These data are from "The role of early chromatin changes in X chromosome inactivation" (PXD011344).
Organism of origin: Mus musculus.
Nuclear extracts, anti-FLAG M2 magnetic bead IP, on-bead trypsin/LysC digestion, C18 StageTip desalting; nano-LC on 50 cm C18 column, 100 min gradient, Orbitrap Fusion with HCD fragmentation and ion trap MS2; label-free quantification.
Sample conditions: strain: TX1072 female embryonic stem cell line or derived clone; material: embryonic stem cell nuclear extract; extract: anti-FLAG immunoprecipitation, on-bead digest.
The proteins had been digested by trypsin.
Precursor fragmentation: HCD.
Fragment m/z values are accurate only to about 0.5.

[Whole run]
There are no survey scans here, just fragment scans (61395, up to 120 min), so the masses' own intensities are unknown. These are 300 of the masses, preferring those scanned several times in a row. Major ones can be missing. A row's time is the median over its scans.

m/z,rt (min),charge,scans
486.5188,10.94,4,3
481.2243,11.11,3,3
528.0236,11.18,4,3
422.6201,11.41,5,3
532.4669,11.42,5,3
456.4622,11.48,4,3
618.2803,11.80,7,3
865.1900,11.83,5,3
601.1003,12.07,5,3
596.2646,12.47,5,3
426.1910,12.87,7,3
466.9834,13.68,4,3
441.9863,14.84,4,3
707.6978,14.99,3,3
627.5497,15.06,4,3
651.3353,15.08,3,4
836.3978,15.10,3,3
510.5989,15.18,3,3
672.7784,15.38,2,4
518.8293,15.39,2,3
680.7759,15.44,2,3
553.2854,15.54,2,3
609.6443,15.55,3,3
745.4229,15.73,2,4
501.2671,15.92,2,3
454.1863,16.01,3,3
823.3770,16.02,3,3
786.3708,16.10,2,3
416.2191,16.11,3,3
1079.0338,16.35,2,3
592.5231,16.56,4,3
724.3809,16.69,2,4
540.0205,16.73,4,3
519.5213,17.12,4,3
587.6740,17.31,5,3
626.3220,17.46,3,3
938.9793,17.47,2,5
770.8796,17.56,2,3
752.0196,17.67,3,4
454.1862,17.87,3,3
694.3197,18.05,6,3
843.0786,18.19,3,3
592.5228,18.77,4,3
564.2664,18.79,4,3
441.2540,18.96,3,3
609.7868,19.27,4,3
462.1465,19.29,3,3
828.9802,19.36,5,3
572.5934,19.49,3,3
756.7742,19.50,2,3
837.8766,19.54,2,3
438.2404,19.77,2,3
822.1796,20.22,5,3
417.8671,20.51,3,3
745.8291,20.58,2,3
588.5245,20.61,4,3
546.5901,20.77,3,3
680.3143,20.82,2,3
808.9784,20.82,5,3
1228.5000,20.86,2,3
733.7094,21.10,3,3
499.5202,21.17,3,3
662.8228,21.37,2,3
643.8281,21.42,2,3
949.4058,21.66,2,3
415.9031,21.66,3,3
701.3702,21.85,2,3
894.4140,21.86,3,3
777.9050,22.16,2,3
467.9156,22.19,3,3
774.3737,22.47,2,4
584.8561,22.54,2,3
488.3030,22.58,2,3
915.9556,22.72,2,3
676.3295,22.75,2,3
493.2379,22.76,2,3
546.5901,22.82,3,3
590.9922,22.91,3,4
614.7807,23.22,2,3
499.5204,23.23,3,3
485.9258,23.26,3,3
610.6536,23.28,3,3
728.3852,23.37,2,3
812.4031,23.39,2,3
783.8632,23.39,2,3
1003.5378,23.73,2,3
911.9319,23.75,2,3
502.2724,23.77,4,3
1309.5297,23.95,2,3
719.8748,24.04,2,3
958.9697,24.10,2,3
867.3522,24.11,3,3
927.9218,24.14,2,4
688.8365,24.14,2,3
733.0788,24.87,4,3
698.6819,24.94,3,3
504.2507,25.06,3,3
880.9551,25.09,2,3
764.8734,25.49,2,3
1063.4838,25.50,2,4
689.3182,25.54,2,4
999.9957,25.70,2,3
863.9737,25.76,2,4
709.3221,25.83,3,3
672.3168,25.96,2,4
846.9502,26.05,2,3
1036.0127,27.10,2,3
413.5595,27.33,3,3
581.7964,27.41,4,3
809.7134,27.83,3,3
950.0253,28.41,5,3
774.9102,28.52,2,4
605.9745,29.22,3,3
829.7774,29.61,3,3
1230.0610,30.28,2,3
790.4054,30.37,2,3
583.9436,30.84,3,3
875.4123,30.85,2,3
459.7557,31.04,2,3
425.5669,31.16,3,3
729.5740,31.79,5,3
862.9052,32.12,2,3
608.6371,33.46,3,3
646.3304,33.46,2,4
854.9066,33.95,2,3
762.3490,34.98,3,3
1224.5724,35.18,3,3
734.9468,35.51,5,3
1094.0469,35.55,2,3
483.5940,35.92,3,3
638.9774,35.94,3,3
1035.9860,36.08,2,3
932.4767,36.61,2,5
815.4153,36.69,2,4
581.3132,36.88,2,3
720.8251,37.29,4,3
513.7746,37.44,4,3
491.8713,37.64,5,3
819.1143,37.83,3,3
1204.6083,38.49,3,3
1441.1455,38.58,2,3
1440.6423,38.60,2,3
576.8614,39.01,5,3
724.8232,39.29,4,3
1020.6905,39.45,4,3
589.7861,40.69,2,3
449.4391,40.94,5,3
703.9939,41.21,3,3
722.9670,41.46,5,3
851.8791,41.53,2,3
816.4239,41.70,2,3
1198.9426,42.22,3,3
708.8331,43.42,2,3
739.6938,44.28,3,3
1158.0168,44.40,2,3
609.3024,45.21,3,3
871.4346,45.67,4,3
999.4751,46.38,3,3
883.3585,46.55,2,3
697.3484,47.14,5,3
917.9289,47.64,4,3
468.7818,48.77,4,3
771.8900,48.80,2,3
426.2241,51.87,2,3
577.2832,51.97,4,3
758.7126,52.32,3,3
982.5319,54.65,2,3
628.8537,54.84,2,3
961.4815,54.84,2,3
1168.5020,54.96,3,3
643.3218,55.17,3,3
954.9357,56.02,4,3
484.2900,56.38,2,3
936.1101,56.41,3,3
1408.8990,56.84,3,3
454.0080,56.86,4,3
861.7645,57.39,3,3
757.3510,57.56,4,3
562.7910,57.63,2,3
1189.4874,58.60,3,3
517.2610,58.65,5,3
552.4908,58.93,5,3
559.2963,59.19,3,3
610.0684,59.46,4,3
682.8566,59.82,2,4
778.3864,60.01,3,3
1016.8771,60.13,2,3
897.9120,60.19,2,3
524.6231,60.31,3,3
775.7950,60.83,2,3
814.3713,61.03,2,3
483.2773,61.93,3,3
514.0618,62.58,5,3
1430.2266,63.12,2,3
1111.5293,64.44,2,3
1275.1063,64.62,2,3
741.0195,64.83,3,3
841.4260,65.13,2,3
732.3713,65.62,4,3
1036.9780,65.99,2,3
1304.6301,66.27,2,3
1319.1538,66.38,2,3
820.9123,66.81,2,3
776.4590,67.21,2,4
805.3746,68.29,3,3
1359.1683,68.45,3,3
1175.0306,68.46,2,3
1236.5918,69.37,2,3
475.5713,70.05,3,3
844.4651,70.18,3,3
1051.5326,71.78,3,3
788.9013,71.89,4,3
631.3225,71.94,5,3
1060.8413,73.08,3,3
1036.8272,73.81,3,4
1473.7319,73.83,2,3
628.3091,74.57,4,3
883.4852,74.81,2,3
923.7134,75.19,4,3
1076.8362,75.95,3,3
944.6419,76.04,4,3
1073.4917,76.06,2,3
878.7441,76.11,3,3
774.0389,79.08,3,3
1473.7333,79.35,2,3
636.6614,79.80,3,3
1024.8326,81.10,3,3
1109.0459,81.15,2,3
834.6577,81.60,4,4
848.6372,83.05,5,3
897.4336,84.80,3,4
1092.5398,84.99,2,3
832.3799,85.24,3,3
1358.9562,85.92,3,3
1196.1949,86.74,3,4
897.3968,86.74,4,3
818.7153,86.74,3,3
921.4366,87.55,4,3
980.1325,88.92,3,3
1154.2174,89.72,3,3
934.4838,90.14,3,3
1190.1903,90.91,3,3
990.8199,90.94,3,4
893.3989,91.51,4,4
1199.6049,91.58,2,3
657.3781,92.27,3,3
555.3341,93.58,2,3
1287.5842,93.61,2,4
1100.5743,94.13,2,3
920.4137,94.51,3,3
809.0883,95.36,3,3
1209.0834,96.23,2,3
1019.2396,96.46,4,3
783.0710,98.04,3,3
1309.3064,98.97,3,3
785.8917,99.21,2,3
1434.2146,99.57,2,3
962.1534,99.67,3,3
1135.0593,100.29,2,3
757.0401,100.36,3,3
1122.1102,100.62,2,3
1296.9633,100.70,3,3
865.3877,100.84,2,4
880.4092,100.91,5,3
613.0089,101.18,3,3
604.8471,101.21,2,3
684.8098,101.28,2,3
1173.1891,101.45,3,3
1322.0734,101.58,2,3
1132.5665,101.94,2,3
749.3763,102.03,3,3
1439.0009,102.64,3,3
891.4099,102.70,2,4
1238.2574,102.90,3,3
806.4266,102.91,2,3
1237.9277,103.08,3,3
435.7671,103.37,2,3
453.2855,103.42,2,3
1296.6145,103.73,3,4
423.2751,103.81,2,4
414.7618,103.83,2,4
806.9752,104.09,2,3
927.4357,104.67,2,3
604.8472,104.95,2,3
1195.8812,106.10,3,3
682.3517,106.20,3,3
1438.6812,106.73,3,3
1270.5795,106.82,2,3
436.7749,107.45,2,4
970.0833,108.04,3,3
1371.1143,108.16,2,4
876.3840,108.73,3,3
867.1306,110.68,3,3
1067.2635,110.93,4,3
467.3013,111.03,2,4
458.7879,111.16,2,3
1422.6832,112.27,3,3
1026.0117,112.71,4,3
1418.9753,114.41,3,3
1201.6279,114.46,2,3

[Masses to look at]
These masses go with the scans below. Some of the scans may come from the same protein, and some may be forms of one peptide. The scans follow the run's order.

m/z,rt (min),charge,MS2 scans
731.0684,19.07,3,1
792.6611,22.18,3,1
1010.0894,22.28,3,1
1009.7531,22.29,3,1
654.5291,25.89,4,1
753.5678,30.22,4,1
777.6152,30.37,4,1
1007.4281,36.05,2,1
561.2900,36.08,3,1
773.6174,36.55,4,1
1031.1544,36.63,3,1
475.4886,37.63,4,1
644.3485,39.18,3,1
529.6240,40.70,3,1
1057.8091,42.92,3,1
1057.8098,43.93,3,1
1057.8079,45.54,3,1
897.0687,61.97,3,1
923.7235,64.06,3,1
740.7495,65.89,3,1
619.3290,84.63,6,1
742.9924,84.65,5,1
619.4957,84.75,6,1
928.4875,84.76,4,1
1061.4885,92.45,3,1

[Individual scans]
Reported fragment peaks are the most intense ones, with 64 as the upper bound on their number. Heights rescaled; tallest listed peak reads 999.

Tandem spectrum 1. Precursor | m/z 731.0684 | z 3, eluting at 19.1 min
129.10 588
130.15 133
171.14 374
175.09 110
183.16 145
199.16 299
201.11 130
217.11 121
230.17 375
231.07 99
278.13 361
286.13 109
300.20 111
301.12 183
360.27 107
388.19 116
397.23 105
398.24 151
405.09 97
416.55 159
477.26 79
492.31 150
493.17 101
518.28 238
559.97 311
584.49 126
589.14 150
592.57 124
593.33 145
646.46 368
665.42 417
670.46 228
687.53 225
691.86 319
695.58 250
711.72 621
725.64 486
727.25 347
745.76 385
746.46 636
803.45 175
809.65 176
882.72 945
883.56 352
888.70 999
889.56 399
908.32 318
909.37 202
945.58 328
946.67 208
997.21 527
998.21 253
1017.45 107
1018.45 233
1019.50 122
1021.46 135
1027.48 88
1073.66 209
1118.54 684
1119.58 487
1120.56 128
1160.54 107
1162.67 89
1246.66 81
Sequence: VVTKPGHIIKPITAEDVDCR - 99%
Fragment assignments: {"171.14": "a2", "175.09": "y1", "199.16": "b2", "278.13": "y2", "300.20": "b3", "360.27": "b7++", "416.55": "y11+++ or b8++", "492.31": "y4", "559.97": "y10++", "882.72": "y16++", "908.32": "y8", "909.37": "y8 isotope", "945.58": "b9", "997.21": "y18++", "1021.46": "y9", "1073.66": "b10", "1118.54": "y10", "1119.58": "y10 isotope", "1246.66": "y11"}

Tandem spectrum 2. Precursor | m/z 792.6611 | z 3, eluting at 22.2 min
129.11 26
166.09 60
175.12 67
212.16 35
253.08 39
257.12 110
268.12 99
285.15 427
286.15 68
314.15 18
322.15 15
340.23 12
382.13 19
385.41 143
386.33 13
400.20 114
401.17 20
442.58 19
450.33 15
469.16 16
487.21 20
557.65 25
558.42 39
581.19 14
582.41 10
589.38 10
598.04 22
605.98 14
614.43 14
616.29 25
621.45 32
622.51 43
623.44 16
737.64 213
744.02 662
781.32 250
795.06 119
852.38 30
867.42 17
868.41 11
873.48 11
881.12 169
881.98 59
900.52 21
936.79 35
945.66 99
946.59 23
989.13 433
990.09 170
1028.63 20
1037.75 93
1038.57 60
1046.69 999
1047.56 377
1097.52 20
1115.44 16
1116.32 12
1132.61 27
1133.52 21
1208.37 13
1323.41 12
Sequence: FHDSEGDDTEETEDYRQFR - 99%
Fragment assignments: {"175.12": "y1", "257.12": "a2", "268.12": "b2-NH3", "285.15": "b2", "385.41": "y5++", "400.20": "b3", "401.17": "b3 isotope", "616.29": "b5", "622.51": "y9++", "737.64": "y11++", "744.02": "y18+++", "795.06": "y12++", "852.38": "y13++", "881.12": "y14++", "945.66": "y15++", "989.13": "y16++", "1037.75": "y17-H2O++ or y17-NH3++", "1046.69": "y17++", "1097.52": "y8-NH3"}

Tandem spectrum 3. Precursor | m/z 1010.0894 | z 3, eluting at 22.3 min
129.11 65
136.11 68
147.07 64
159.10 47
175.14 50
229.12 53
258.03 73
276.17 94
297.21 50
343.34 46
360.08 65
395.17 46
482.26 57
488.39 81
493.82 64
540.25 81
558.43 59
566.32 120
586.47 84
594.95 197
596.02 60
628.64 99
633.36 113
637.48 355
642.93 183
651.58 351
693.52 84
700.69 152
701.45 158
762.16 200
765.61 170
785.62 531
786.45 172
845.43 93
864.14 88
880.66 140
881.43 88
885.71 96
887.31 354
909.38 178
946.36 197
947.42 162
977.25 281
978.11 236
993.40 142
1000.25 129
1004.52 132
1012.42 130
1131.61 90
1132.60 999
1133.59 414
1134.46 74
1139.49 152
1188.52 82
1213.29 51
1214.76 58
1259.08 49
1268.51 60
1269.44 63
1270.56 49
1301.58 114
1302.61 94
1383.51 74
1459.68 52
Sequence: WTHDKYQGDGIVEDDEETM[Oxidation]ENNEEK with an M+1 precursor - 99%
Fragment assignments: {"129.11": "y1-H2O", "136.11": "imm. Y", "147.07": "y1", "258.03": "y2-H2O", "276.17": "y2", "540.25": "b4", "566.32": "b9++", "594.95": "b10++", "633.36": "y5", "651.58": "b11++", "700.69": "b12++", "762.16": "y6", "765.61": "b13++", "864.14": "y14++", "880.66": "b15++", "909.38": "y7", "993.40": "y8-NH3", "1131.61": "b9", "1139.49": "y9", "1188.52": "b10", "1268.51": "y10", "1301.58": "b11", "1302.61": "b11 isotope", "1383.51": "y11"}

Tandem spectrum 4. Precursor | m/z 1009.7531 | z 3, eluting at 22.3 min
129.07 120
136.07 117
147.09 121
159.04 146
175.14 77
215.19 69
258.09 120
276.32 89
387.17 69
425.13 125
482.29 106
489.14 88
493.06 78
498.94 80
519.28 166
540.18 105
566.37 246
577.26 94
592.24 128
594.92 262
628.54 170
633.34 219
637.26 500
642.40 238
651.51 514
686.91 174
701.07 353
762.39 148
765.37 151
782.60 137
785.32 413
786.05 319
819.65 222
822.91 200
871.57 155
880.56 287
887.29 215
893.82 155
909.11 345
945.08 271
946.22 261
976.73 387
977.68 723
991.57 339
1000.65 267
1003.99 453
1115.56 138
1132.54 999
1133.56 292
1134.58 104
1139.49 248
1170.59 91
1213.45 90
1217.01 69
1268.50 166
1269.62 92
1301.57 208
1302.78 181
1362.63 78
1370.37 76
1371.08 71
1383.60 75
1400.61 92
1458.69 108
Sequence: WTHDKYQGDGIVEDDEETM[Oxidation]ENNEEK - 99%
Fragment assignments: {"129.07": "y1-H2O", "136.07": "imm. Y", "147.09": "y1", "159.04": "imm. W", "258.09": "y2-H2O", "276.32": "y2", "387.17": "y3-H2O", "425.13": "b3", "519.28": "y4", "540.18": "b4", "566.37": "b9++", "594.92": "b10++", "633.34": "y5", "651.51": "b11++", "701.07": "b12++", "762.39": "y6", "765.37": "b13++", "822.91": "b14++", "871.57": "b15-H2O++", "880.56": "b15++", "909.11": "y7", "945.08": "b16++", "1000.65": "b17-H2O++", "1003.99": "precursor-H2O+++", "1139.49": "y9", "1170.59": "b10-H2O", "1268.50": "y10", "1269.62": "y10 isotope", "1301.57": "b11", "1370.37": "y23++", "1383.60": "y11", "1400.61": "b12"}

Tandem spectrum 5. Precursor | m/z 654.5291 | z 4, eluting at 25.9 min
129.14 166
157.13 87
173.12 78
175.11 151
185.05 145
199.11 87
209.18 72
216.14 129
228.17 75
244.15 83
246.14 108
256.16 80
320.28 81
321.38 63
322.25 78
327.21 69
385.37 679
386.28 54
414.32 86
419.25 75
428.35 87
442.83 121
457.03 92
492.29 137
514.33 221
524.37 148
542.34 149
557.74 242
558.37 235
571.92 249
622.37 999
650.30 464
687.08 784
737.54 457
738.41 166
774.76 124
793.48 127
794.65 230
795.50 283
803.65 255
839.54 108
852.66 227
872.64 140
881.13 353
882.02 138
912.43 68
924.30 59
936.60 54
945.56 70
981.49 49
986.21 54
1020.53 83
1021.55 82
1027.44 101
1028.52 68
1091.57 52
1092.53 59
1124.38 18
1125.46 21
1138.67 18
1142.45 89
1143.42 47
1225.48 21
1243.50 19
Relative to scan 2, the neutral mass is about 239.13 Da heavier. Shared peaks include scan 2's y1, y5++, y11++, y12++, y13++, y14++ and y15++. Shifted by that mass: scan 2's b2 to 524.37 (b4 here).
Sequence: [Gln->pyro-Glu]-QKFHDSEGDDTEETEDYRQFR - 99%
Fragment assignments: {"157.13": "y1-H2O", "175.11": "y1", "320.28": "b5++", "322.25": "y2", "385.37": "y5++", "428.35": "b7++", "442.83": "y6++", "457.03": "b8++", "492.29": "y11+++", "514.33": "b9++", "524.37": "b4", "557.74": "y8++", "571.92": "b10++", "622.37": "b11++", "650.30": "precursor-H2O++++", "687.08": "y10++ or b12++", "737.54": "y11++", "794.65": "y12++", "852.66": "y13++", "881.13": "y14++", "912.43": "b8", "924.30": "b16++", "936.60": "y15-H2O++", "945.56": "y15++", "1027.44": "b9", "1028.52": "b9 isotope", "1124.38": "b10-H2O", "1125.46": "b10-NH3", "1142.45": "b10", "1143.42": "b10 isotope"}

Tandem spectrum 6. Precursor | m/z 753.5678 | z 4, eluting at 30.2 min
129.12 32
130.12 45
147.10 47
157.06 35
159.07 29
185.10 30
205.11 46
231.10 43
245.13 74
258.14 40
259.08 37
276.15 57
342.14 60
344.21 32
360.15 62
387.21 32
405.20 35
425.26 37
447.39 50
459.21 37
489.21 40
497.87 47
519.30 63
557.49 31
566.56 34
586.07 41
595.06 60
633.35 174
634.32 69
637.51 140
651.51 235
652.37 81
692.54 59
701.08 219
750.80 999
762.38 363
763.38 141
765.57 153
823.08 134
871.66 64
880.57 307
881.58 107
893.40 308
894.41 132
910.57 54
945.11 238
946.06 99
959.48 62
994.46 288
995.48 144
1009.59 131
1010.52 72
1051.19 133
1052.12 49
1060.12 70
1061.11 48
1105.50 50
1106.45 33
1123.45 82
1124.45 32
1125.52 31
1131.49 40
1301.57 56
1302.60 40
Against scan 4, the neutral mass is about 16.00 Da lighter. Recurring here: scan 4's b14++, b15++, b16++, y1, y2, y4, y5 and y6. Shifted by that mass: that scan's y7 to 893.40, y9 to 1123.45.
Sequence: WTHDKYQGDGIVEDDEETMENNEEK - 99%
Fragment assignments: {"129.12": "y1-H2O", "130.12": "y1-NH3", "147.10": "y1", "258.14": "y2-H2O", "276.15": "y2", "387.21": "y3-H2O", "405.20": "y3", "425.26": "b3", "447.39": "y7++", "497.87": "y8++", "519.30": "y4", "633.35": "y5", "634.32": "y5 isotope", "651.51": "b11++", "701.08": "b12++", "750.80": "b19+++", "762.38": "y6", "763.38": "y6 isotope", "765.57": "b13++", "823.08": "b14++", "880.57": "b15++", "893.40": "y7", "894.41": "y7 isotope", "945.11": "b16++", "959.48": "b7", "994.46": "y8", "995.48": "y8 isotope", "1009.59": "b17++", "1051.19": "b18-H2O++", "1060.12": "b18++", "1105.50": "y9-H2O", "1123.45": "y9", "1124.45": "y9 isotope", "1131.49": "b9", "1301.57": "b11", "1302.60": "b11 isotope"}

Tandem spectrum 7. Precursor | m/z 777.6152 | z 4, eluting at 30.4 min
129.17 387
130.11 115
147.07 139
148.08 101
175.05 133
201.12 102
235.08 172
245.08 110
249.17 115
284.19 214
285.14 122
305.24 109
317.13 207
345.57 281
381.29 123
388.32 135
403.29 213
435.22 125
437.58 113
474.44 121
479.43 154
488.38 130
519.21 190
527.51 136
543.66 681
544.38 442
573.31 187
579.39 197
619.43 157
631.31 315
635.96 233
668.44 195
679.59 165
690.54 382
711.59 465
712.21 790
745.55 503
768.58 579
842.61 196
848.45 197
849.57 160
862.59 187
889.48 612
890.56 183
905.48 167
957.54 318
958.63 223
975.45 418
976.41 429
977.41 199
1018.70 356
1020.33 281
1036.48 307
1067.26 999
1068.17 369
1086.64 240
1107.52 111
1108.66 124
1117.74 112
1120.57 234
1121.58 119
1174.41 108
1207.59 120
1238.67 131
Sequence: SPHSPSPIATPPSQSSSCSDAPM[Oxidation]LSTVHSAK - 90%
Fragment assignments: {"129.17": "y1-H2O", "147.07": "y1", "201.12": "y2-NH3", "305.24": "y3", "381.29": "a4", "488.38": "b10++ or b5-H2O", "579.39": "y11++", "679.59": "y20+++", "690.54": "b7", "745.55": "y22+++", "842.61": "y8", "862.59": "y17++", "957.54": "b10-H2O", "958.63": "b10-H2O isotope", "975.45": "b10 or y29+++", "976.41": "b20++", "1018.70": "y20++", "1067.26": "y21++", "1086.64": "y10", "1117.74": "y22++", "1238.67": "b13-H2O"}

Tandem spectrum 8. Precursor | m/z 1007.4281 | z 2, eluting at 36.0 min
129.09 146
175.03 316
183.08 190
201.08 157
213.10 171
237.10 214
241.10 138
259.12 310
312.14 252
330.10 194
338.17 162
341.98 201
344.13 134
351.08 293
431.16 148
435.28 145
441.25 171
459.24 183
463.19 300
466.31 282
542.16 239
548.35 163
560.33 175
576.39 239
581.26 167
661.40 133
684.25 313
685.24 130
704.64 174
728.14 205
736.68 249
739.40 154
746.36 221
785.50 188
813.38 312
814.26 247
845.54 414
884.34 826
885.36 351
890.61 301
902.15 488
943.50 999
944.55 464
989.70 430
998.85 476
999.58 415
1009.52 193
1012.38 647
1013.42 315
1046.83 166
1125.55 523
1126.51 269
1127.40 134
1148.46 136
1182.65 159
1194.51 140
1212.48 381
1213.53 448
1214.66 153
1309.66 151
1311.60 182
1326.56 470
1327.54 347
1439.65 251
Sequence: EAEETQNSLQAECDQYR - 99%
Fragment assignments: {"175.03": "y1", "183.08": "b2-H2O", "201.08": "b2", "312.14": "b3-H2O", "330.10": "b3", "338.17": "y2", "431.16": "a4", "441.25": "b4-H2O", "459.24": "b4", "466.31": "y3", "542.16": "b5-H2O", "560.33": "b5", "581.26": "y4", "684.25": "y5", "685.24": "y5 isotope", "813.38": "y6", "884.34": "y7", "885.36": "y7 isotope", "1012.38": "y8", "1013.42": "y8 isotope", "1125.55": "y9", "1126.51": "y9 isotope", "1194.51": "y10-H2O", "1212.48": "y10", "1326.56": "y11", "1327.54": "y11 isotope"}

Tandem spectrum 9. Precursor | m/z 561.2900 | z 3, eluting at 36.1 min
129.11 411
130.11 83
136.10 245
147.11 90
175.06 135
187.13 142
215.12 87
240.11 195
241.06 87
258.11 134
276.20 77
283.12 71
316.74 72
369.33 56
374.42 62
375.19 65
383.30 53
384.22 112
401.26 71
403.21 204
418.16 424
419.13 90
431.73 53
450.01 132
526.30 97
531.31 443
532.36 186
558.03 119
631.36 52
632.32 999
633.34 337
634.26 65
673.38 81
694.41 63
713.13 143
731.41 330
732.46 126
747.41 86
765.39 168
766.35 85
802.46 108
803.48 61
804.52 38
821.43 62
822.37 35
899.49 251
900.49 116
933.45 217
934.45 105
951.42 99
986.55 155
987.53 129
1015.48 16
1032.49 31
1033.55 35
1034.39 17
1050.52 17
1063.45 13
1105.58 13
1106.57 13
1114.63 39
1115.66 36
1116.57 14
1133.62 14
Sequence: EQYFKSPAVTLNER - 99%
Fragment assignments: {"136.10": "imm. Y", "175.06": "y1", "240.11": "b2-H2O", "258.11": "b2", "316.74": "y5++", "401.26": "y3-NH3", "403.21": "b3-H2O", "418.16": "y3", "419.13": "y3 isotope", "431.73": "b7-H2O++", "531.31": "y4", "532.36": "y4 isotope", "558.03": "y10++", "631.36": "y11++", "632.32": "y5", "633.34": "y5 isotope", "713.13": "y12++", "731.41": "y6", "732.46": "y6 isotope", "765.39": "b6-H2O", "802.46": "y7", "803.48": "y7 isotope", "899.49": "y8", "900.49": "y8 isotope", "933.45": "b8-H2O", "934.45": "b8-H2O isotope", "951.42": "b8", "986.55": "y9", "1032.49": "b9-H2O", "1033.55": "b9-NH3", "1034.39": "b9-NH3 isotope", "1050.52": "b9", "1114.63": "y10"}

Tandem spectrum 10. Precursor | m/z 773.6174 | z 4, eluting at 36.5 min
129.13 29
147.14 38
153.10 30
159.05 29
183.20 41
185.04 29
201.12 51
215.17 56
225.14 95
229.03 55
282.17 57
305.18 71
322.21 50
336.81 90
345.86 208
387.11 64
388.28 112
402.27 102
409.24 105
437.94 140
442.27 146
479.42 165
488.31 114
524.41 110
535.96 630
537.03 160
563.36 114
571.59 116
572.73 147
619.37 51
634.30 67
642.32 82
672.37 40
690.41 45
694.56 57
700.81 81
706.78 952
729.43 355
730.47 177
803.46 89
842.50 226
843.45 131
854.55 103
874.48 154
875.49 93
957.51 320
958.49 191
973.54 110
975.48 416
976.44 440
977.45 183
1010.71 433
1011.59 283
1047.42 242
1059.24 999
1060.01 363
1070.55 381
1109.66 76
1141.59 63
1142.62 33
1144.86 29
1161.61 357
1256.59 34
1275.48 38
Compared with scan 7, this peptide measures about 15.99 Da lighter. Recurring here: scan 7's b7, y1, y3 and y8. Moved by the same mass, divided by the ion's charge: scan 7's y10 to 1070.55, y11++ to 571.59, y17++ to 854.55, y20++ to 1010.71, y21++ to 1059.24.
Sequence: SPHSPSPIATPPSQSSSCSDAPMLSTVHSAK - 99%
Fragment assignments: {"129.13": "y1-H2O", "147.14": "y1", "153.10": "y3++", "185.04": "b2", "201.12": "y2-NH3", "305.18": "y3", "322.21": "b3", "345.86": "b7++", "402.27": "b8++", "409.24": "b4", "437.94": "b9++", "442.27": "y4", "488.31": "b10++ or b5-H2O", "535.96": "y10++", "571.59": "y11++", "642.32": "y6", "690.41": "b7", "706.78": "y21+++", "729.43": "y7", "730.47": "y7 isotope", "803.46": "b8", "842.50": "y8", "843.45": "y8 isotope", "854.55": "y17++", "874.48": "b9", "875.49": "b9 isotope", "957.51": "b10-H2O", "958.49": "b10-H2O isotope", "973.54": "y9", "975.48": "b10", "1010.71": "y20++", "1059.24": "y21++", "1070.55": "y10", "1109.66": "y22++", "1141.59": "y11", "1142.62": "y11 isotope"}

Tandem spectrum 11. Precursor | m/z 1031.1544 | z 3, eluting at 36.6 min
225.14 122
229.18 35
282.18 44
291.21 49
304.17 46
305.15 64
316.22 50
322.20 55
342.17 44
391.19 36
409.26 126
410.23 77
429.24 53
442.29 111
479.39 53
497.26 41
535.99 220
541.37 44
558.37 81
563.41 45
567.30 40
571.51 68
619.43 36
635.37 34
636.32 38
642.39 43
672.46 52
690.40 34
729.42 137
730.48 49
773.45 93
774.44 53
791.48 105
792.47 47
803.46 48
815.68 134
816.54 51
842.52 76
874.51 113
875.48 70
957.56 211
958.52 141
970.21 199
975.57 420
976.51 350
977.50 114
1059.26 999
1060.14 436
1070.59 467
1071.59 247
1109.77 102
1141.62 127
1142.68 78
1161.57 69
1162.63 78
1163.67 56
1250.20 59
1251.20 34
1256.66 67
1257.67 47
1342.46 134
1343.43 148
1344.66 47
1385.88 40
Same neutral mass as scan 10, at another charge and at about the same time. The peaks in common include scan 10's y7, y8, y10, y10++, y11, y11++, y21++ and y22++.
Sequence: SPHSPSPIATPPSQSSSCSDAPMLSTVHSAK - 99%
Fragment assignments: {"304.17": "b3-H2O", "305.15": "y3", "322.20": "b3", "391.19": "b4-H2O", "409.26": "b4", "442.29": "y4", "535.99": "y10++", "541.37": "y5", "571.51": "y11++", "642.39": "y6", "690.40": "b7", "729.42": "y7", "730.48": "y7 isotope", "803.46": "b8", "842.52": "y8", "874.51": "b9", "875.48": "b9 isotope", "957.56": "b10-H2O", "958.52": "b10-H2O isotope", "970.21": "y29+++", "975.57": "b10", "1059.26": "y21++", "1070.59": "y10", "1071.59": "y10 isotope", "1109.77": "y22++", "1141.62": "y11", "1142.68": "y11 isotope", "1250.20": "y25++", "1342.46": "y27++"}

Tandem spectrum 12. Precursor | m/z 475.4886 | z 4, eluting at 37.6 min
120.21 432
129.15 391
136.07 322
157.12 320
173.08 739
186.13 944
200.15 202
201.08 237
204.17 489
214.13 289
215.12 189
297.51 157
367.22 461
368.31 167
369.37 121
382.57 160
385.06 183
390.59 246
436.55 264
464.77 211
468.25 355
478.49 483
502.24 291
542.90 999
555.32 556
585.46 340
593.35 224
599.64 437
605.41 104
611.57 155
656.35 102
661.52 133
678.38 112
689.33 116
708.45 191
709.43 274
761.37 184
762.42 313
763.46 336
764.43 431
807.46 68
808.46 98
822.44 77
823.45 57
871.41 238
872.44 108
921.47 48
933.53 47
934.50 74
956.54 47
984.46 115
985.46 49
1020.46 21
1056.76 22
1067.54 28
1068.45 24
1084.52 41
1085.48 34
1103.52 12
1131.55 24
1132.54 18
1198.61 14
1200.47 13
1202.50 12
Sequence: NVTKDHIM[Oxidation]EIFSTYGK - 99%
Fragment assignments: {"120.21": "imm. F", "129.15": "y1-H2O", "136.07": "imm. Y", "186.13": "a2 or y2-H2O", "204.17": "y2", "214.13": "b2", "367.22": "y3", "368.31": "y3 isotope", "468.25": "y4", "478.49": "b8++", "542.90": "b9++", "555.32": "y5", "599.64": "b10++", "678.38": "b6-NH3", "808.46": "b7", "1067.54": "b9-NH3", "1084.52": "b9", "1085.48": "b9 isotope"}

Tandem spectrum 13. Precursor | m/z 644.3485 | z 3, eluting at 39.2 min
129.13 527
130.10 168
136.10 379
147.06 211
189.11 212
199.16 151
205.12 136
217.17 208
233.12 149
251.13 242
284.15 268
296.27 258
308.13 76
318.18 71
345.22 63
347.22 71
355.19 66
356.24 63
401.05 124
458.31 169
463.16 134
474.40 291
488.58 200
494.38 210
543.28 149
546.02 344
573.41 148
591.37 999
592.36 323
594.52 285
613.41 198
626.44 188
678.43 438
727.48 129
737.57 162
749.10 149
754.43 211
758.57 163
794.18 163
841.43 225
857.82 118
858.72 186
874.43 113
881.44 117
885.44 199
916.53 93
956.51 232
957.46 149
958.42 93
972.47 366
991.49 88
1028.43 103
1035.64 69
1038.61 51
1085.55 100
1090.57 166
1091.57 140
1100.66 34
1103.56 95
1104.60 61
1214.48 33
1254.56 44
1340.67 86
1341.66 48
Sequence: SEKLKELFDYSPPLHK - 99%
Fragment assignments: {"129.13": "y1-H2O", "136.10": "imm. Y", "147.06": "y1", "189.11": "a2", "199.16": "y3++ or b2-H2O", "217.17": "b2", "284.15": "y2", "296.27": "y5++", "345.22": "b3", "458.31": "b4", "488.58": "b8++", "494.38": "y4", "543.28": "y9-H2O++", "546.02": "b9++", "573.41": "y5-H2O", "591.37": "y5", "592.36": "y5 isotope", "678.43": "y6", "737.57": "y12++", "794.18": "y13++", "841.43": "y7", "956.51": "y8", "957.46": "y8 isotope", "1085.55": "y9-H2O", "1090.57": "b9", "1091.57": "b9 isotope", "1103.56": "y9", "1104.60": "y9 isotope", "1340.67": "b11", "1341.66": "b11 isotope"}

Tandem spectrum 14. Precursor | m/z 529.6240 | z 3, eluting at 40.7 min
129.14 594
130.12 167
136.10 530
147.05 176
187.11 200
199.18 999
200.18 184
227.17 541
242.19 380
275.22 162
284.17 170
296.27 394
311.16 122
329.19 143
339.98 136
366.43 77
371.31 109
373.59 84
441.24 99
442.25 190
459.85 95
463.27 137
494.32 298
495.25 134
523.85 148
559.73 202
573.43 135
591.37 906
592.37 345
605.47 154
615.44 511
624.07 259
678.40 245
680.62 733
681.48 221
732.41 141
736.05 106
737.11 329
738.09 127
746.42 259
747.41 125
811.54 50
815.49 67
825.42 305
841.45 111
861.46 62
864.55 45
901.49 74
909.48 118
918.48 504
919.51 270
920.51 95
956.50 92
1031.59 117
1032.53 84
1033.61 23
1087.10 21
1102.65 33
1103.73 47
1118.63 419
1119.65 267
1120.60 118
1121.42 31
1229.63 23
Relative to scan 13, the neutral mass is about 344.17 Da lighter. Shared peaks include that scan's y4, y5, y5++, y6, y7, y8, y9 and y12++. Moved by the same mass, divided by the ion's charge: that scan's b9 to 746.42 (b6 here), b9++ to 373.59 (b6++ here).
Sequence: LKELFDYSPPLHK - 99%
Fragment assignments: {"129.14": "y1-H2O", "136.10": "imm. Y", "147.05": "y1", "199.18": "y3++", "227.17": "y6+++", "242.19": "b2", "284.17": "y2", "296.27": "y5++", "339.98": "y6++", "371.31": "b3", "373.59": "b6++", "494.32": "y4", "495.25": "y4 isotope", "523.85": "precursor-H2O+++", "573.43": "y5-H2O", "591.37": "y5", "592.37": "y5 isotope", "678.40": "y6", "737.11": "y12++", "746.42": "b6", "747.41": "b6 isotope", "841.45": "y7", "909.48": "b7", "956.50": "y8", "1103.73": "y9"}

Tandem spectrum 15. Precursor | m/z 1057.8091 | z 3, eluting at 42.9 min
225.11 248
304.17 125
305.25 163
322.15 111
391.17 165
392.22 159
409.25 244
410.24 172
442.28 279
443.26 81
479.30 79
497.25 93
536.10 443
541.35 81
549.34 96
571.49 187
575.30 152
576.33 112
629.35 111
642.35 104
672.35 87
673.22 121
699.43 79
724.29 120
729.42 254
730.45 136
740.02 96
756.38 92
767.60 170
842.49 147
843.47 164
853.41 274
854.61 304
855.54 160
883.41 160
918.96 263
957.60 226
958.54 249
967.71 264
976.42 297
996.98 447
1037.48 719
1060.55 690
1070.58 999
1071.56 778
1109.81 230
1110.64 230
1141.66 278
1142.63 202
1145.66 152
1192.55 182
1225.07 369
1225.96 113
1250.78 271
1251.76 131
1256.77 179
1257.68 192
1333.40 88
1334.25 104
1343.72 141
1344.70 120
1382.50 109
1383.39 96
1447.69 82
Against scan 11, the neutral mass is about 79.96 Da heavier. Shared peaks include that scan's y6, y7, y8, y10, y10++, y11, y11++ and y22++. Moved by the same mass, divided by the ion's charge: that scan's b8 to 883.41, y27++ to 1382.50.
Sequence: SPHSPS[Phospho]PIATPPSQSSSCSDAPMLSTVHSAK - 85% or SPHS[Phospho]PSPIATPPSQSSSCSDAPMLSTVHSAK - 10%
Fragment assignments, taking the likeliest candidate: {"304.17": "b3-H2O", "305.25": "y3", "322.15": "b3", "391.17": "b4-H2O", "409.25": "b4", "442.28": "y4", "443.26": "y4 isotope", "479.30": "b10-H3PO4++", "536.10": "y10++", "541.35": "y5", "571.49": "y11++", "575.30": "b6-H3PO4", "642.35": "y6", "672.35": "b7-H3PO4 or y13++", "673.22": "b6", "729.42": "y7", "730.45": "y7 isotope", "767.60": "y15++ or b15-H2O++", "842.49": "y8", "854.61": "y17++", "883.41": "b8", "957.60": "b10-H3PO4", "958.54": "b19++", "1037.48": "b10-H2O", "1070.58": "y10", "1071.56": "y10 isotope", "1109.81": "y22++", "1141.66": "y11", "1142.63": "y11 isotope", "1256.77": "y12 or b25-H2O++", "1333.40": "y27-H3PO4++ or y26++", "1343.72": "y13", "1344.70": "y13 isotope", "1382.50": "y27++", "1447.69": "b14-NH3"}

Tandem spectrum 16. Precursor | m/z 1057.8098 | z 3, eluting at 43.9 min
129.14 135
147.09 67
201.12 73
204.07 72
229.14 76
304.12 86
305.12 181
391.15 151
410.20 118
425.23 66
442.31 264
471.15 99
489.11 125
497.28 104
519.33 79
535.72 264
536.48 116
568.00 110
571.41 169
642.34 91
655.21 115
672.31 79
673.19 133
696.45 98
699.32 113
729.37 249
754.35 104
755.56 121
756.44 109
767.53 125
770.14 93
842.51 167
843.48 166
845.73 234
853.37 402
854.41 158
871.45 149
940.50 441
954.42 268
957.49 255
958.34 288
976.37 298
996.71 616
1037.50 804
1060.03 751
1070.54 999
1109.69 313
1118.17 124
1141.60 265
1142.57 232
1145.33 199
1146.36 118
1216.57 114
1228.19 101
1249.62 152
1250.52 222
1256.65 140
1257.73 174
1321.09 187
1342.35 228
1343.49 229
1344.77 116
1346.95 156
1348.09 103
Same precursor as scan 15. A modification may sit on another residue here, which would move the fragments between the two sites. Shared peaks include scan 15's y6, y7, y8, y10, y10++, y11, y11++ and y22++.
Sequence: SPHS[Phospho]PSPIATPPSQSSSCSDAPMLSTVHSAK - 70% or S[Phospho]PHSPSPIATPPSQSSSCSDAPMLSTVHSAK - 25%
Fragment assignments, taking the likeliest candidate: {"129.14": "y1-H2O", "147.09": "y1", "201.12": "y2-NH3", "304.12": "b3-H2O", "305.12": "y3", "391.15": "b4-H3PO4", "425.23": "y4-NH3", "442.31": "y4 or b8++", "471.15": "b4-H2O", "489.11": "b4", "519.33": "b10-H2O++", "535.72": "y10++", "571.41": "y11++", "642.34": "y6", "655.21": "b6-H2O", "673.19": "b6", "729.37": "y7", "767.53": "y15++ or b15-H2O++", "842.51": "y8", "954.42": "b9", "957.49": "b10-H3PO4", "958.34": "b19++", "996.71": "y29+++", "1037.50": "b10-H2O", "1070.54": "y10", "1109.69": "y22++", "1141.60": "y11", "1142.57": "y11 isotope", "1145.33": "y23++", "1216.57": "b25-H3PO4++", "1249.62": "b12", "1250.52": "y25++", "1256.65": "y12", "1342.35": "y27++"}

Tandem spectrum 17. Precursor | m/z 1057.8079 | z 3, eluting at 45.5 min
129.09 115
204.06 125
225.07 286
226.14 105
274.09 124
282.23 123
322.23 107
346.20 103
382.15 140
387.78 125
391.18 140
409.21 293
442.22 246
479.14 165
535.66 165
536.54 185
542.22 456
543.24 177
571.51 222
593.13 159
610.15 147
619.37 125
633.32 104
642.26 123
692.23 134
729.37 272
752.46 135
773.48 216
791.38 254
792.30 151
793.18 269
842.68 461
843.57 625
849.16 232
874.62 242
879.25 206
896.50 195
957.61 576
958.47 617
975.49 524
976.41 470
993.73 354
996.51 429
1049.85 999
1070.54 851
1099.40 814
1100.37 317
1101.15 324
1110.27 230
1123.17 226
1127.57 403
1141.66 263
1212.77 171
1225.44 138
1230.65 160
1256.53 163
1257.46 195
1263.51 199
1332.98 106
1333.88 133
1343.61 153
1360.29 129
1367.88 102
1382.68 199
Sequence: SPHSPSPIATPPSQSS[Phospho]SCSDAPMLSTVHSAK - 25% or SPHSPSPIATPPSQSSS[Phospho]CSDAPMLSTVHSAK - 20% or SPHSPSPIATPPSQS[Phospho]SSCSDAPMLSTVHSAK - 20% or SPHSPSPIATPPS[Phospho]QSSSCSDAPMLSTVHSAK - 20%
Fragment assignments, taking the likeliest candidate: {"129.09": "y1-H2O", "322.23": "b3", "391.18": "b4-H2O", "409.21": "b4", "442.22": "y4", "571.51": "y11++", "642.26": "y6", "729.37": "y7", "842.68": "y8", "958.47": "y18++ or b19++", "975.49": "b10", "1070.54": "y10", "1099.40": "y21++", "1141.66": "y11", "1333.88": "y26++", "1343.61": "y13"}

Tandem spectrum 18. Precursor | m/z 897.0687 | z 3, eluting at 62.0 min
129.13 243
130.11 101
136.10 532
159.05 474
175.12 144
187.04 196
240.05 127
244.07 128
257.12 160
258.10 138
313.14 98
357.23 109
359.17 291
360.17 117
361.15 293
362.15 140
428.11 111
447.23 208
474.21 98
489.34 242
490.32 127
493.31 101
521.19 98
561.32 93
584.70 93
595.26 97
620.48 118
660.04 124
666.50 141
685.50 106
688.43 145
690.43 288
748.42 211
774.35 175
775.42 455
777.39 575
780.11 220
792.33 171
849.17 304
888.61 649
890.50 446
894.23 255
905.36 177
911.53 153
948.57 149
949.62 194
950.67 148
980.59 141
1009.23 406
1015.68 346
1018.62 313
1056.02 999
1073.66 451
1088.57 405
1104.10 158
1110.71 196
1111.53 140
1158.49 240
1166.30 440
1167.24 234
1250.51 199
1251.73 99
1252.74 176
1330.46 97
Sequence: ADGDWDDQEVLDYFSDKESAKQK - 99%
Fragment assignments: {"129.13": "y1-H2O", "136.10": "imm. Y", "159.05": "imm. W", "187.04": "b2", "244.07": "b3", "257.12": "y2-H2O", "359.17": "b4", "474.21": "y4", "561.32": "y5", "690.43": "y6", "775.42": "b7", "780.11": "y13++", "894.23": "y15++", "1015.68": "y17++", "1056.02": "b18-H2O++", "1166.30": "y19++"}

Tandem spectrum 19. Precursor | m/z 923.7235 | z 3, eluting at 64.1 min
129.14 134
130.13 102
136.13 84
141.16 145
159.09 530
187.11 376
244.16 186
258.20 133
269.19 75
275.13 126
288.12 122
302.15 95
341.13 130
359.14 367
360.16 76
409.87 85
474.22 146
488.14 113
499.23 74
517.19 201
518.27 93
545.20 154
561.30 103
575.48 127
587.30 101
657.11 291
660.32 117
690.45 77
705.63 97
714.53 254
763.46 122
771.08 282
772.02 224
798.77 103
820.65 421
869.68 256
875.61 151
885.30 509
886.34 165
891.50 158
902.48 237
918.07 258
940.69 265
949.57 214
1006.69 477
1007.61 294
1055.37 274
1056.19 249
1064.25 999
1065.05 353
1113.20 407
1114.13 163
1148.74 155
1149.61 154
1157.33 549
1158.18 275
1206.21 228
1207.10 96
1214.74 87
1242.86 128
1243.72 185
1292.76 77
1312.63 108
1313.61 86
Relative to scan 18, the neutral mass is about 79.96 Da heavier. Shared peaks include that scan's b2, b3, b4, y4, y5 and y6. Shifted by that mass, divided by the ion's charge: that scan's y17++ to 1055.37, y19++ to 1206.21.
Sequence: ADGDWDDQEVLDYFS[Phospho]DKESAKQK - 90%
Fragment assignments: {"129.14": "y1-H2O", "136.13": "imm. Y", "159.09": "imm. W", "187.11": "b2", "244.16": "b3", "258.20": "y2-NH3", "275.13": "y2", "341.13": "b4-H2O", "359.14": "b4", "360.16": "b4 isotope", "409.87": "y7++", "474.22": "y4", "545.20": "b5", "561.30": "y5", "575.48": "y10-H3PO4++", "657.11": "y11-H3PO4++", "660.32": "b6", "690.45": "y6", "714.53": "y12-H3PO4++", "763.46": "y12++", "771.08": "y13-H3PO4++", "885.30": "b8-H2O or y15-H3PO4++", "891.50": "precursor-H3PO4+++", "918.07": "precursor-H2O+++", "1006.69": "y17-H3PO4++", "1055.37": "y17++", "1064.25": "y18-H3PO4++", "1113.20": "y18++", "1148.74": "b19++", "1157.33": "y19-H3PO4++", "1206.21": "y19++", "1214.74": "y20-H3PO4++"}

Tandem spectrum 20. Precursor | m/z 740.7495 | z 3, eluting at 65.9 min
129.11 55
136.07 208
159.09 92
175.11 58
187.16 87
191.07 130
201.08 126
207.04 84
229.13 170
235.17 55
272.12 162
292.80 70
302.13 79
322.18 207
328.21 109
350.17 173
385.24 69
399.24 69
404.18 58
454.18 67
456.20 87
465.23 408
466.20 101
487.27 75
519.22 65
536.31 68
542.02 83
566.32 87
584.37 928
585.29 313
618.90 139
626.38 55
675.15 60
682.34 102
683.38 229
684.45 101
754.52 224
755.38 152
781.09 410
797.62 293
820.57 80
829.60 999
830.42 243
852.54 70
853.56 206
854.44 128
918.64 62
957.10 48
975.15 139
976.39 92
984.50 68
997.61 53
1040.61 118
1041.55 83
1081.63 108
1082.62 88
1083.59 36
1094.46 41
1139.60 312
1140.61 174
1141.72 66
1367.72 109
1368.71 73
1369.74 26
Sequence: SAILEATPKEVPMVAVPPVGSK - 99%
Fragment assignments: {"129.11": "y1-H2O", "159.09": "b2", "272.12": "b3", "292.80": "y6++", "385.24": "b4", "456.20": "b9++", "487.27": "y5", "566.32": "y6-H2O", "584.37": "y6", "618.90": "b12++", "683.38": "y7", "754.52": "y8", "853.56": "y9", "854.44": "y9 isotope", "918.64": "y18++", "975.15": "y19++", "984.50": "y10", "1040.61": "b10", "1041.55": "b10 isotope", "1081.63": "y11", "1082.62": "y11 isotope", "1139.60": "b11", "1140.61": "b11 isotope", "1367.72": "b13", "1368.71": "b13 isotope"}

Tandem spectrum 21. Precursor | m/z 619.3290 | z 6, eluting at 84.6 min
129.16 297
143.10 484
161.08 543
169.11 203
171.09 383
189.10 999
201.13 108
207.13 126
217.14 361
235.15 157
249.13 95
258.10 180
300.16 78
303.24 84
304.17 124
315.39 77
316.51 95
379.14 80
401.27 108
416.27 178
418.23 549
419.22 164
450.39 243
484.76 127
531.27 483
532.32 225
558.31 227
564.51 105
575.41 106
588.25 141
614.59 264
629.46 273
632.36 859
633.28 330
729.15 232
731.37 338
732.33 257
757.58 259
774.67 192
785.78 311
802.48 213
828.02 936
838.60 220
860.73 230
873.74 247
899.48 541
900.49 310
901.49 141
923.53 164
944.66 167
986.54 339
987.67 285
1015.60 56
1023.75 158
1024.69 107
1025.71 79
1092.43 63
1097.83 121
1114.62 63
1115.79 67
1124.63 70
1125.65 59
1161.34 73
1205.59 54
Against scan 9, the neutral mass is about 2029.08 Da heavier. Shared peaks include scan 9's y3, y4, y5, y6, y7, y8, y9 and y10.
Sequence: STSESFIQHIVSLVHHVKEQYFKSPAVTLNER - 99%
Fragment assignments: {"161.08": "a2", "171.09": "b2-H2O", "189.10": "b2", "258.10": "b3-H2O", "304.17": "y2", "418.23": "y3", "419.22": "y3 isotope", "450.39": "y8++", "531.27": "y4", "532.32": "y4 isotope", "632.36": "y5", "633.28": "y5 isotope", "731.37": "y6", "802.48": "y7", "899.48": "y8", "900.49": "y8 isotope", "944.66": "y24+++", "986.54": "y9", "1015.60": "b18++", "1023.75": "y17++", "1092.43": "y18++", "1114.62": "y10"}

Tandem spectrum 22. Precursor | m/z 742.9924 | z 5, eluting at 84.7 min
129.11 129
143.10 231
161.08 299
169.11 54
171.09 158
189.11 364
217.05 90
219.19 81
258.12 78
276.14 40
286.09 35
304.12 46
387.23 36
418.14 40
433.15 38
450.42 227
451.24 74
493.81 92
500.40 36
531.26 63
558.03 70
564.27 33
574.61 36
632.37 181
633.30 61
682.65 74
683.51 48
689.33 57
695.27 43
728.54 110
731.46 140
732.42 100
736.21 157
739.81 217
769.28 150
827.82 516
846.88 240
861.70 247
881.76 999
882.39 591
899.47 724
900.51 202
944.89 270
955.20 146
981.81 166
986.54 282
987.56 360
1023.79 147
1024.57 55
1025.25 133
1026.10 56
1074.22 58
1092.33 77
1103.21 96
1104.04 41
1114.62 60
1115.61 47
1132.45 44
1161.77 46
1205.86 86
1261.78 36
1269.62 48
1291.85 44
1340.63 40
Same neutral mass as scan 21, at another charge and at about the same time. Shared peaks include scan 21's y6, y8, y8++, y9, y10, y17++, y18++ and y24+++.
Sequence: STSESFIQHIVSLVHHVKEQYFKSPAVTLNER - 99%
Fragment assignments: {"161.08": "a2", "171.09": "b2-H2O", "189.11": "b2", "258.12": "b3-H2O", "276.14": "b3", "286.09": "y2-H2O", "304.12": "y2", "387.23": "b4-H2O", "418.14": "y3", "450.42": "y8++", "493.81": "y9++", "531.26": "y4", "558.03": "y10++", "632.37": "y5", "633.30": "y5 isotope", "728.54": "y18+++", "731.46": "y6", "827.82": "y21+++", "882.39": "y8-NH3", "899.47": "y8", "900.51": "y8 isotope", "944.89": "y24+++", "955.20": "y16++", "986.54": "y9", "987.56": "y25+++", "1023.79": "y17++", "1025.25": "y26+++", "1092.33": "y18++", "1103.21": "y28+++", "1114.62": "y10", "1115.61": "y10 isotope", "1261.78": "y11"}

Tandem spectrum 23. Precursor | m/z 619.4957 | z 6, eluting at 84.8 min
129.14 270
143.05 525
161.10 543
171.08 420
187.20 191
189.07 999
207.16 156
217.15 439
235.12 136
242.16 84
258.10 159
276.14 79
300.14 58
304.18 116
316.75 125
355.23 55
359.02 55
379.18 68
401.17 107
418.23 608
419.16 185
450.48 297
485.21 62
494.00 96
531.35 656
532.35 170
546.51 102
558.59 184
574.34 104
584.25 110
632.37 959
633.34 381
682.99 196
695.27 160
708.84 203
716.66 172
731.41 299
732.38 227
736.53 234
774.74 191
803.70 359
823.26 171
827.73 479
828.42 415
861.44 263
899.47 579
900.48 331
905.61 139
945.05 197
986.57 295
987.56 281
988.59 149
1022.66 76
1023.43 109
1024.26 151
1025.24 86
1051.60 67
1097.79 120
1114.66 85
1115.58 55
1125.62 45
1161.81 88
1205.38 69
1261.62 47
Sequence: STSESFIQHIVSLVHHVKEQYFKSPAVTLNER with an M+1 precursor - 98%
Fragment assignments: {"161.10": "a2", "171.08": "b2-H2O", "189.07": "b2", "258.10": "b3-H2O", "276.14": "b3", "304.18": "y2", "316.75": "y5++", "401.17": "y3-NH3", "418.23": "y3", "419.16": "y3 isotope", "450.48": "y8++", "494.00": "y9++", "531.35": "y4", "532.35": "y4 isotope", "632.37": "y5", "633.34": "y5 isotope", "682.99": "y17+++", "731.41": "y6", "828.42": "y21+++", "861.44": "y22+++", "899.47": "y8", "900.48": "y8 isotope", "905.61": "y15++", "986.57": "y9", "1023.43": "y17++", "1114.66": "y10", "1115.58": "y10 isotope", "1261.62": "y11"}

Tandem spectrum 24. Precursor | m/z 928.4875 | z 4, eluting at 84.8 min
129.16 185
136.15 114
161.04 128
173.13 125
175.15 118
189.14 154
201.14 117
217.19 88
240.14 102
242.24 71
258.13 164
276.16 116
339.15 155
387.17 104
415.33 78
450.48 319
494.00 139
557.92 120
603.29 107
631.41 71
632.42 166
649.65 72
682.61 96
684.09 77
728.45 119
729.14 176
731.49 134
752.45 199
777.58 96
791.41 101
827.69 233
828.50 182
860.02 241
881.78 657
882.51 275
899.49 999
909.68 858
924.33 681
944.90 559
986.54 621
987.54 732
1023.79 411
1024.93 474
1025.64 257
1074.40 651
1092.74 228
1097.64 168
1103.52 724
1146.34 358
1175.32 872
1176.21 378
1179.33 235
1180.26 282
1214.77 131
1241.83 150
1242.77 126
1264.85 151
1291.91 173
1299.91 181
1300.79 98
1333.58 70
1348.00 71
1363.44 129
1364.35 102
Same neutral mass as scan 22, at another charge and at about the same time. Shared peaks include scan 22's y9, y9++, y10++, y17++, y18+++, y24+++, y25+++ and y26+++.
Sequence: STSESFIQHIVSLVHHVKEQYFKSPAVTLNER - 99%
Fragment assignments: {"136.15": "imm. Y", "161.04": "a2", "175.15": "y1", "189.14": "b2", "258.13": "b3-H2O", "276.16": "b3", "387.17": "b4-H2O", "450.48": "y8++", "494.00": "y9++", "557.92": "y10++", "632.42": "y5", "728.45": "y18+++", "731.49": "y6", "752.45": "b7", "882.51": "y8-NH3", "899.49": "y8", "924.33": "precursor-H2O++++", "944.90": "y24+++", "986.54": "y9", "987.54": "y25+++", "1023.79": "y17++", "1024.93": "y26+++", "1074.40": "y27+++", "1097.64": "y10-NH3", "1146.34": "y29+++", "1175.32": "y30+++", "1241.83": "y21++", "1348.00": "y23++", "1363.44": "b23++"}

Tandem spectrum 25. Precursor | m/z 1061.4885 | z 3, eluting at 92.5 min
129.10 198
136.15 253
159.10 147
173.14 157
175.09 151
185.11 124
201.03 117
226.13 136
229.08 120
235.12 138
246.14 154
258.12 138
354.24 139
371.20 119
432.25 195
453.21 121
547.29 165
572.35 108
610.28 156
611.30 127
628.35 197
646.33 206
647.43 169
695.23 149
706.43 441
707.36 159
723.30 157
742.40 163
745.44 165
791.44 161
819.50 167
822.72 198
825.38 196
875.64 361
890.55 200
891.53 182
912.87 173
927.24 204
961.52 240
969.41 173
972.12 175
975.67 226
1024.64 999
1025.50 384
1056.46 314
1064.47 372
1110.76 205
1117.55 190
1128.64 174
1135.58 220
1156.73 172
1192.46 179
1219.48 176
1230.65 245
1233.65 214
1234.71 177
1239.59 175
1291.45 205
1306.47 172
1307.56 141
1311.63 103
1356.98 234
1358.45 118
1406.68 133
Sequence: YALDEMPTTLPQGTINMNQCTDVVDGEAR - 99%
Fragment assignments: {"136.15": "imm. Y", "175.09": "y1", "235.12": "b2", "246.14": "y2", "432.25": "y4", "547.29": "y5", "628.35": "y6-H2O", "646.33": "y6", "723.30": "b6", "745.44": "y7", "961.52": "y9", "1024.64": "y19++", "1064.47": "y10", "1117.55": "b10-H2O", "1135.58": "b10", "1192.46": "y11", "1219.48": "b22++", "1230.65": "y23++", "1306.47": "y12", "1307.56": "y12 isotope"}

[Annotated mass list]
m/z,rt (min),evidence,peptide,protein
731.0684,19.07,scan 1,VVTKPGHIIKPITAEDVDCR,Utp14a
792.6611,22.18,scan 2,FHDSEGDDTEETEDYRQFR,Bclaf1
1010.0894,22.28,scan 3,WTHDKYQGDGIVEDDEETM[Oxidation]ENNEEK with an M+1 precursor,Bclaf1
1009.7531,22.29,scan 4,WTHDKYQGDGIVEDDEETM[Oxidation]ENNEEK,Bclaf1
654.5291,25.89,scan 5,[Gln->pyro-Glu]-QKFHDSEGDDTEETEDYRQFR,Bclaf1
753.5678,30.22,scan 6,WTHDKYQGDGIVEDDEETMENNEEK,Bclaf1
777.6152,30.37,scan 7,SPHSPSPIATPPSQSSSCSDAPM[Oxidation]LSTVHSAK,Bclaf1
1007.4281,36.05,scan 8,EAEETQNSLQAECDQYR,Rrbp1
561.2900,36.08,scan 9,EQYFKSPAVTLNER,Bclaf1
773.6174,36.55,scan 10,SPHSPSPIATPPSQSSSCSDAPMLSTVHSAK,Bclaf1
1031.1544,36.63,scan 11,SPHSPSPIATPPSQSSSCSDAPMLSTVHSAK,Bclaf1
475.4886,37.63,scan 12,NVTKDHIM[Oxidation]EIFSTYGK,Rnps1
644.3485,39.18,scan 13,SEKLKELFDYSPPLHK,Bclaf1
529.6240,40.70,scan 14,LKELFDYSPPLHK,Bclaf1
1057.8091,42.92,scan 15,SPHSPS[Phospho]PIATPPSQSSSCSDAPMLSTVHSAK (site uncertain),Bclaf1
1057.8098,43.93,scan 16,SPHS[Phospho]PSPIATPPSQSSSCSDAPMLSTVHSAK (site uncertain),Bclaf1
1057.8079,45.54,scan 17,SPHSPSPIATPPSQSS[Phospho]SCSDAPMLSTVHSAK (site uncertain),Bclaf1
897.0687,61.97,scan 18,ADGDWDDQEVLDYFSDKESAKQK,Bclaf1
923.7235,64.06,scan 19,ADGDWDDQEVLDYFS[Phospho]DKESAKQK,Bclaf1
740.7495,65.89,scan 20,SAILEATPKEVPMVAVPPVGSK,Rrbp1
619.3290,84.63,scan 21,STSESFIQHIVSLVHHVKEQYFKSPAVTLNER,Bclaf1
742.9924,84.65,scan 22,STSESFIQHIVSLVHHVKEQYFKSPAVTLNER,Bclaf1
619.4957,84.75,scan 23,STSESFIQHIVSLVHHVKEQYFKSPAVTLNER with an M+1 precursor,Bclaf1
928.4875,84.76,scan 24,STSESFIQHIVSLVHHVKEQYFKSPAVTLNER,Bclaf1
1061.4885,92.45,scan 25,YALDEMPTTLPQGTINMNQCTDVVDGEAR,Mprip

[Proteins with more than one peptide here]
- Scans 2, 3, 4, 5, 6, 7, 9, 10, 11, 13, 14, 15, 16, 17, 18, 19, 21, 22, 23 and 24: 9 peptides of Bcl-2-associated transcription factor 1 (Bclaf1, Q8K019). These scans cover residues 224-254, 369-410, 500-515, 598-629 and 886-910 of its 919 residues.
- Scans 8 and 20: 2 peptides of Ribosome-binding protein 1 (Rrbp1, Q99PL5). These scans cover residues 167-188 and 1315-1331 of its 1605 residues.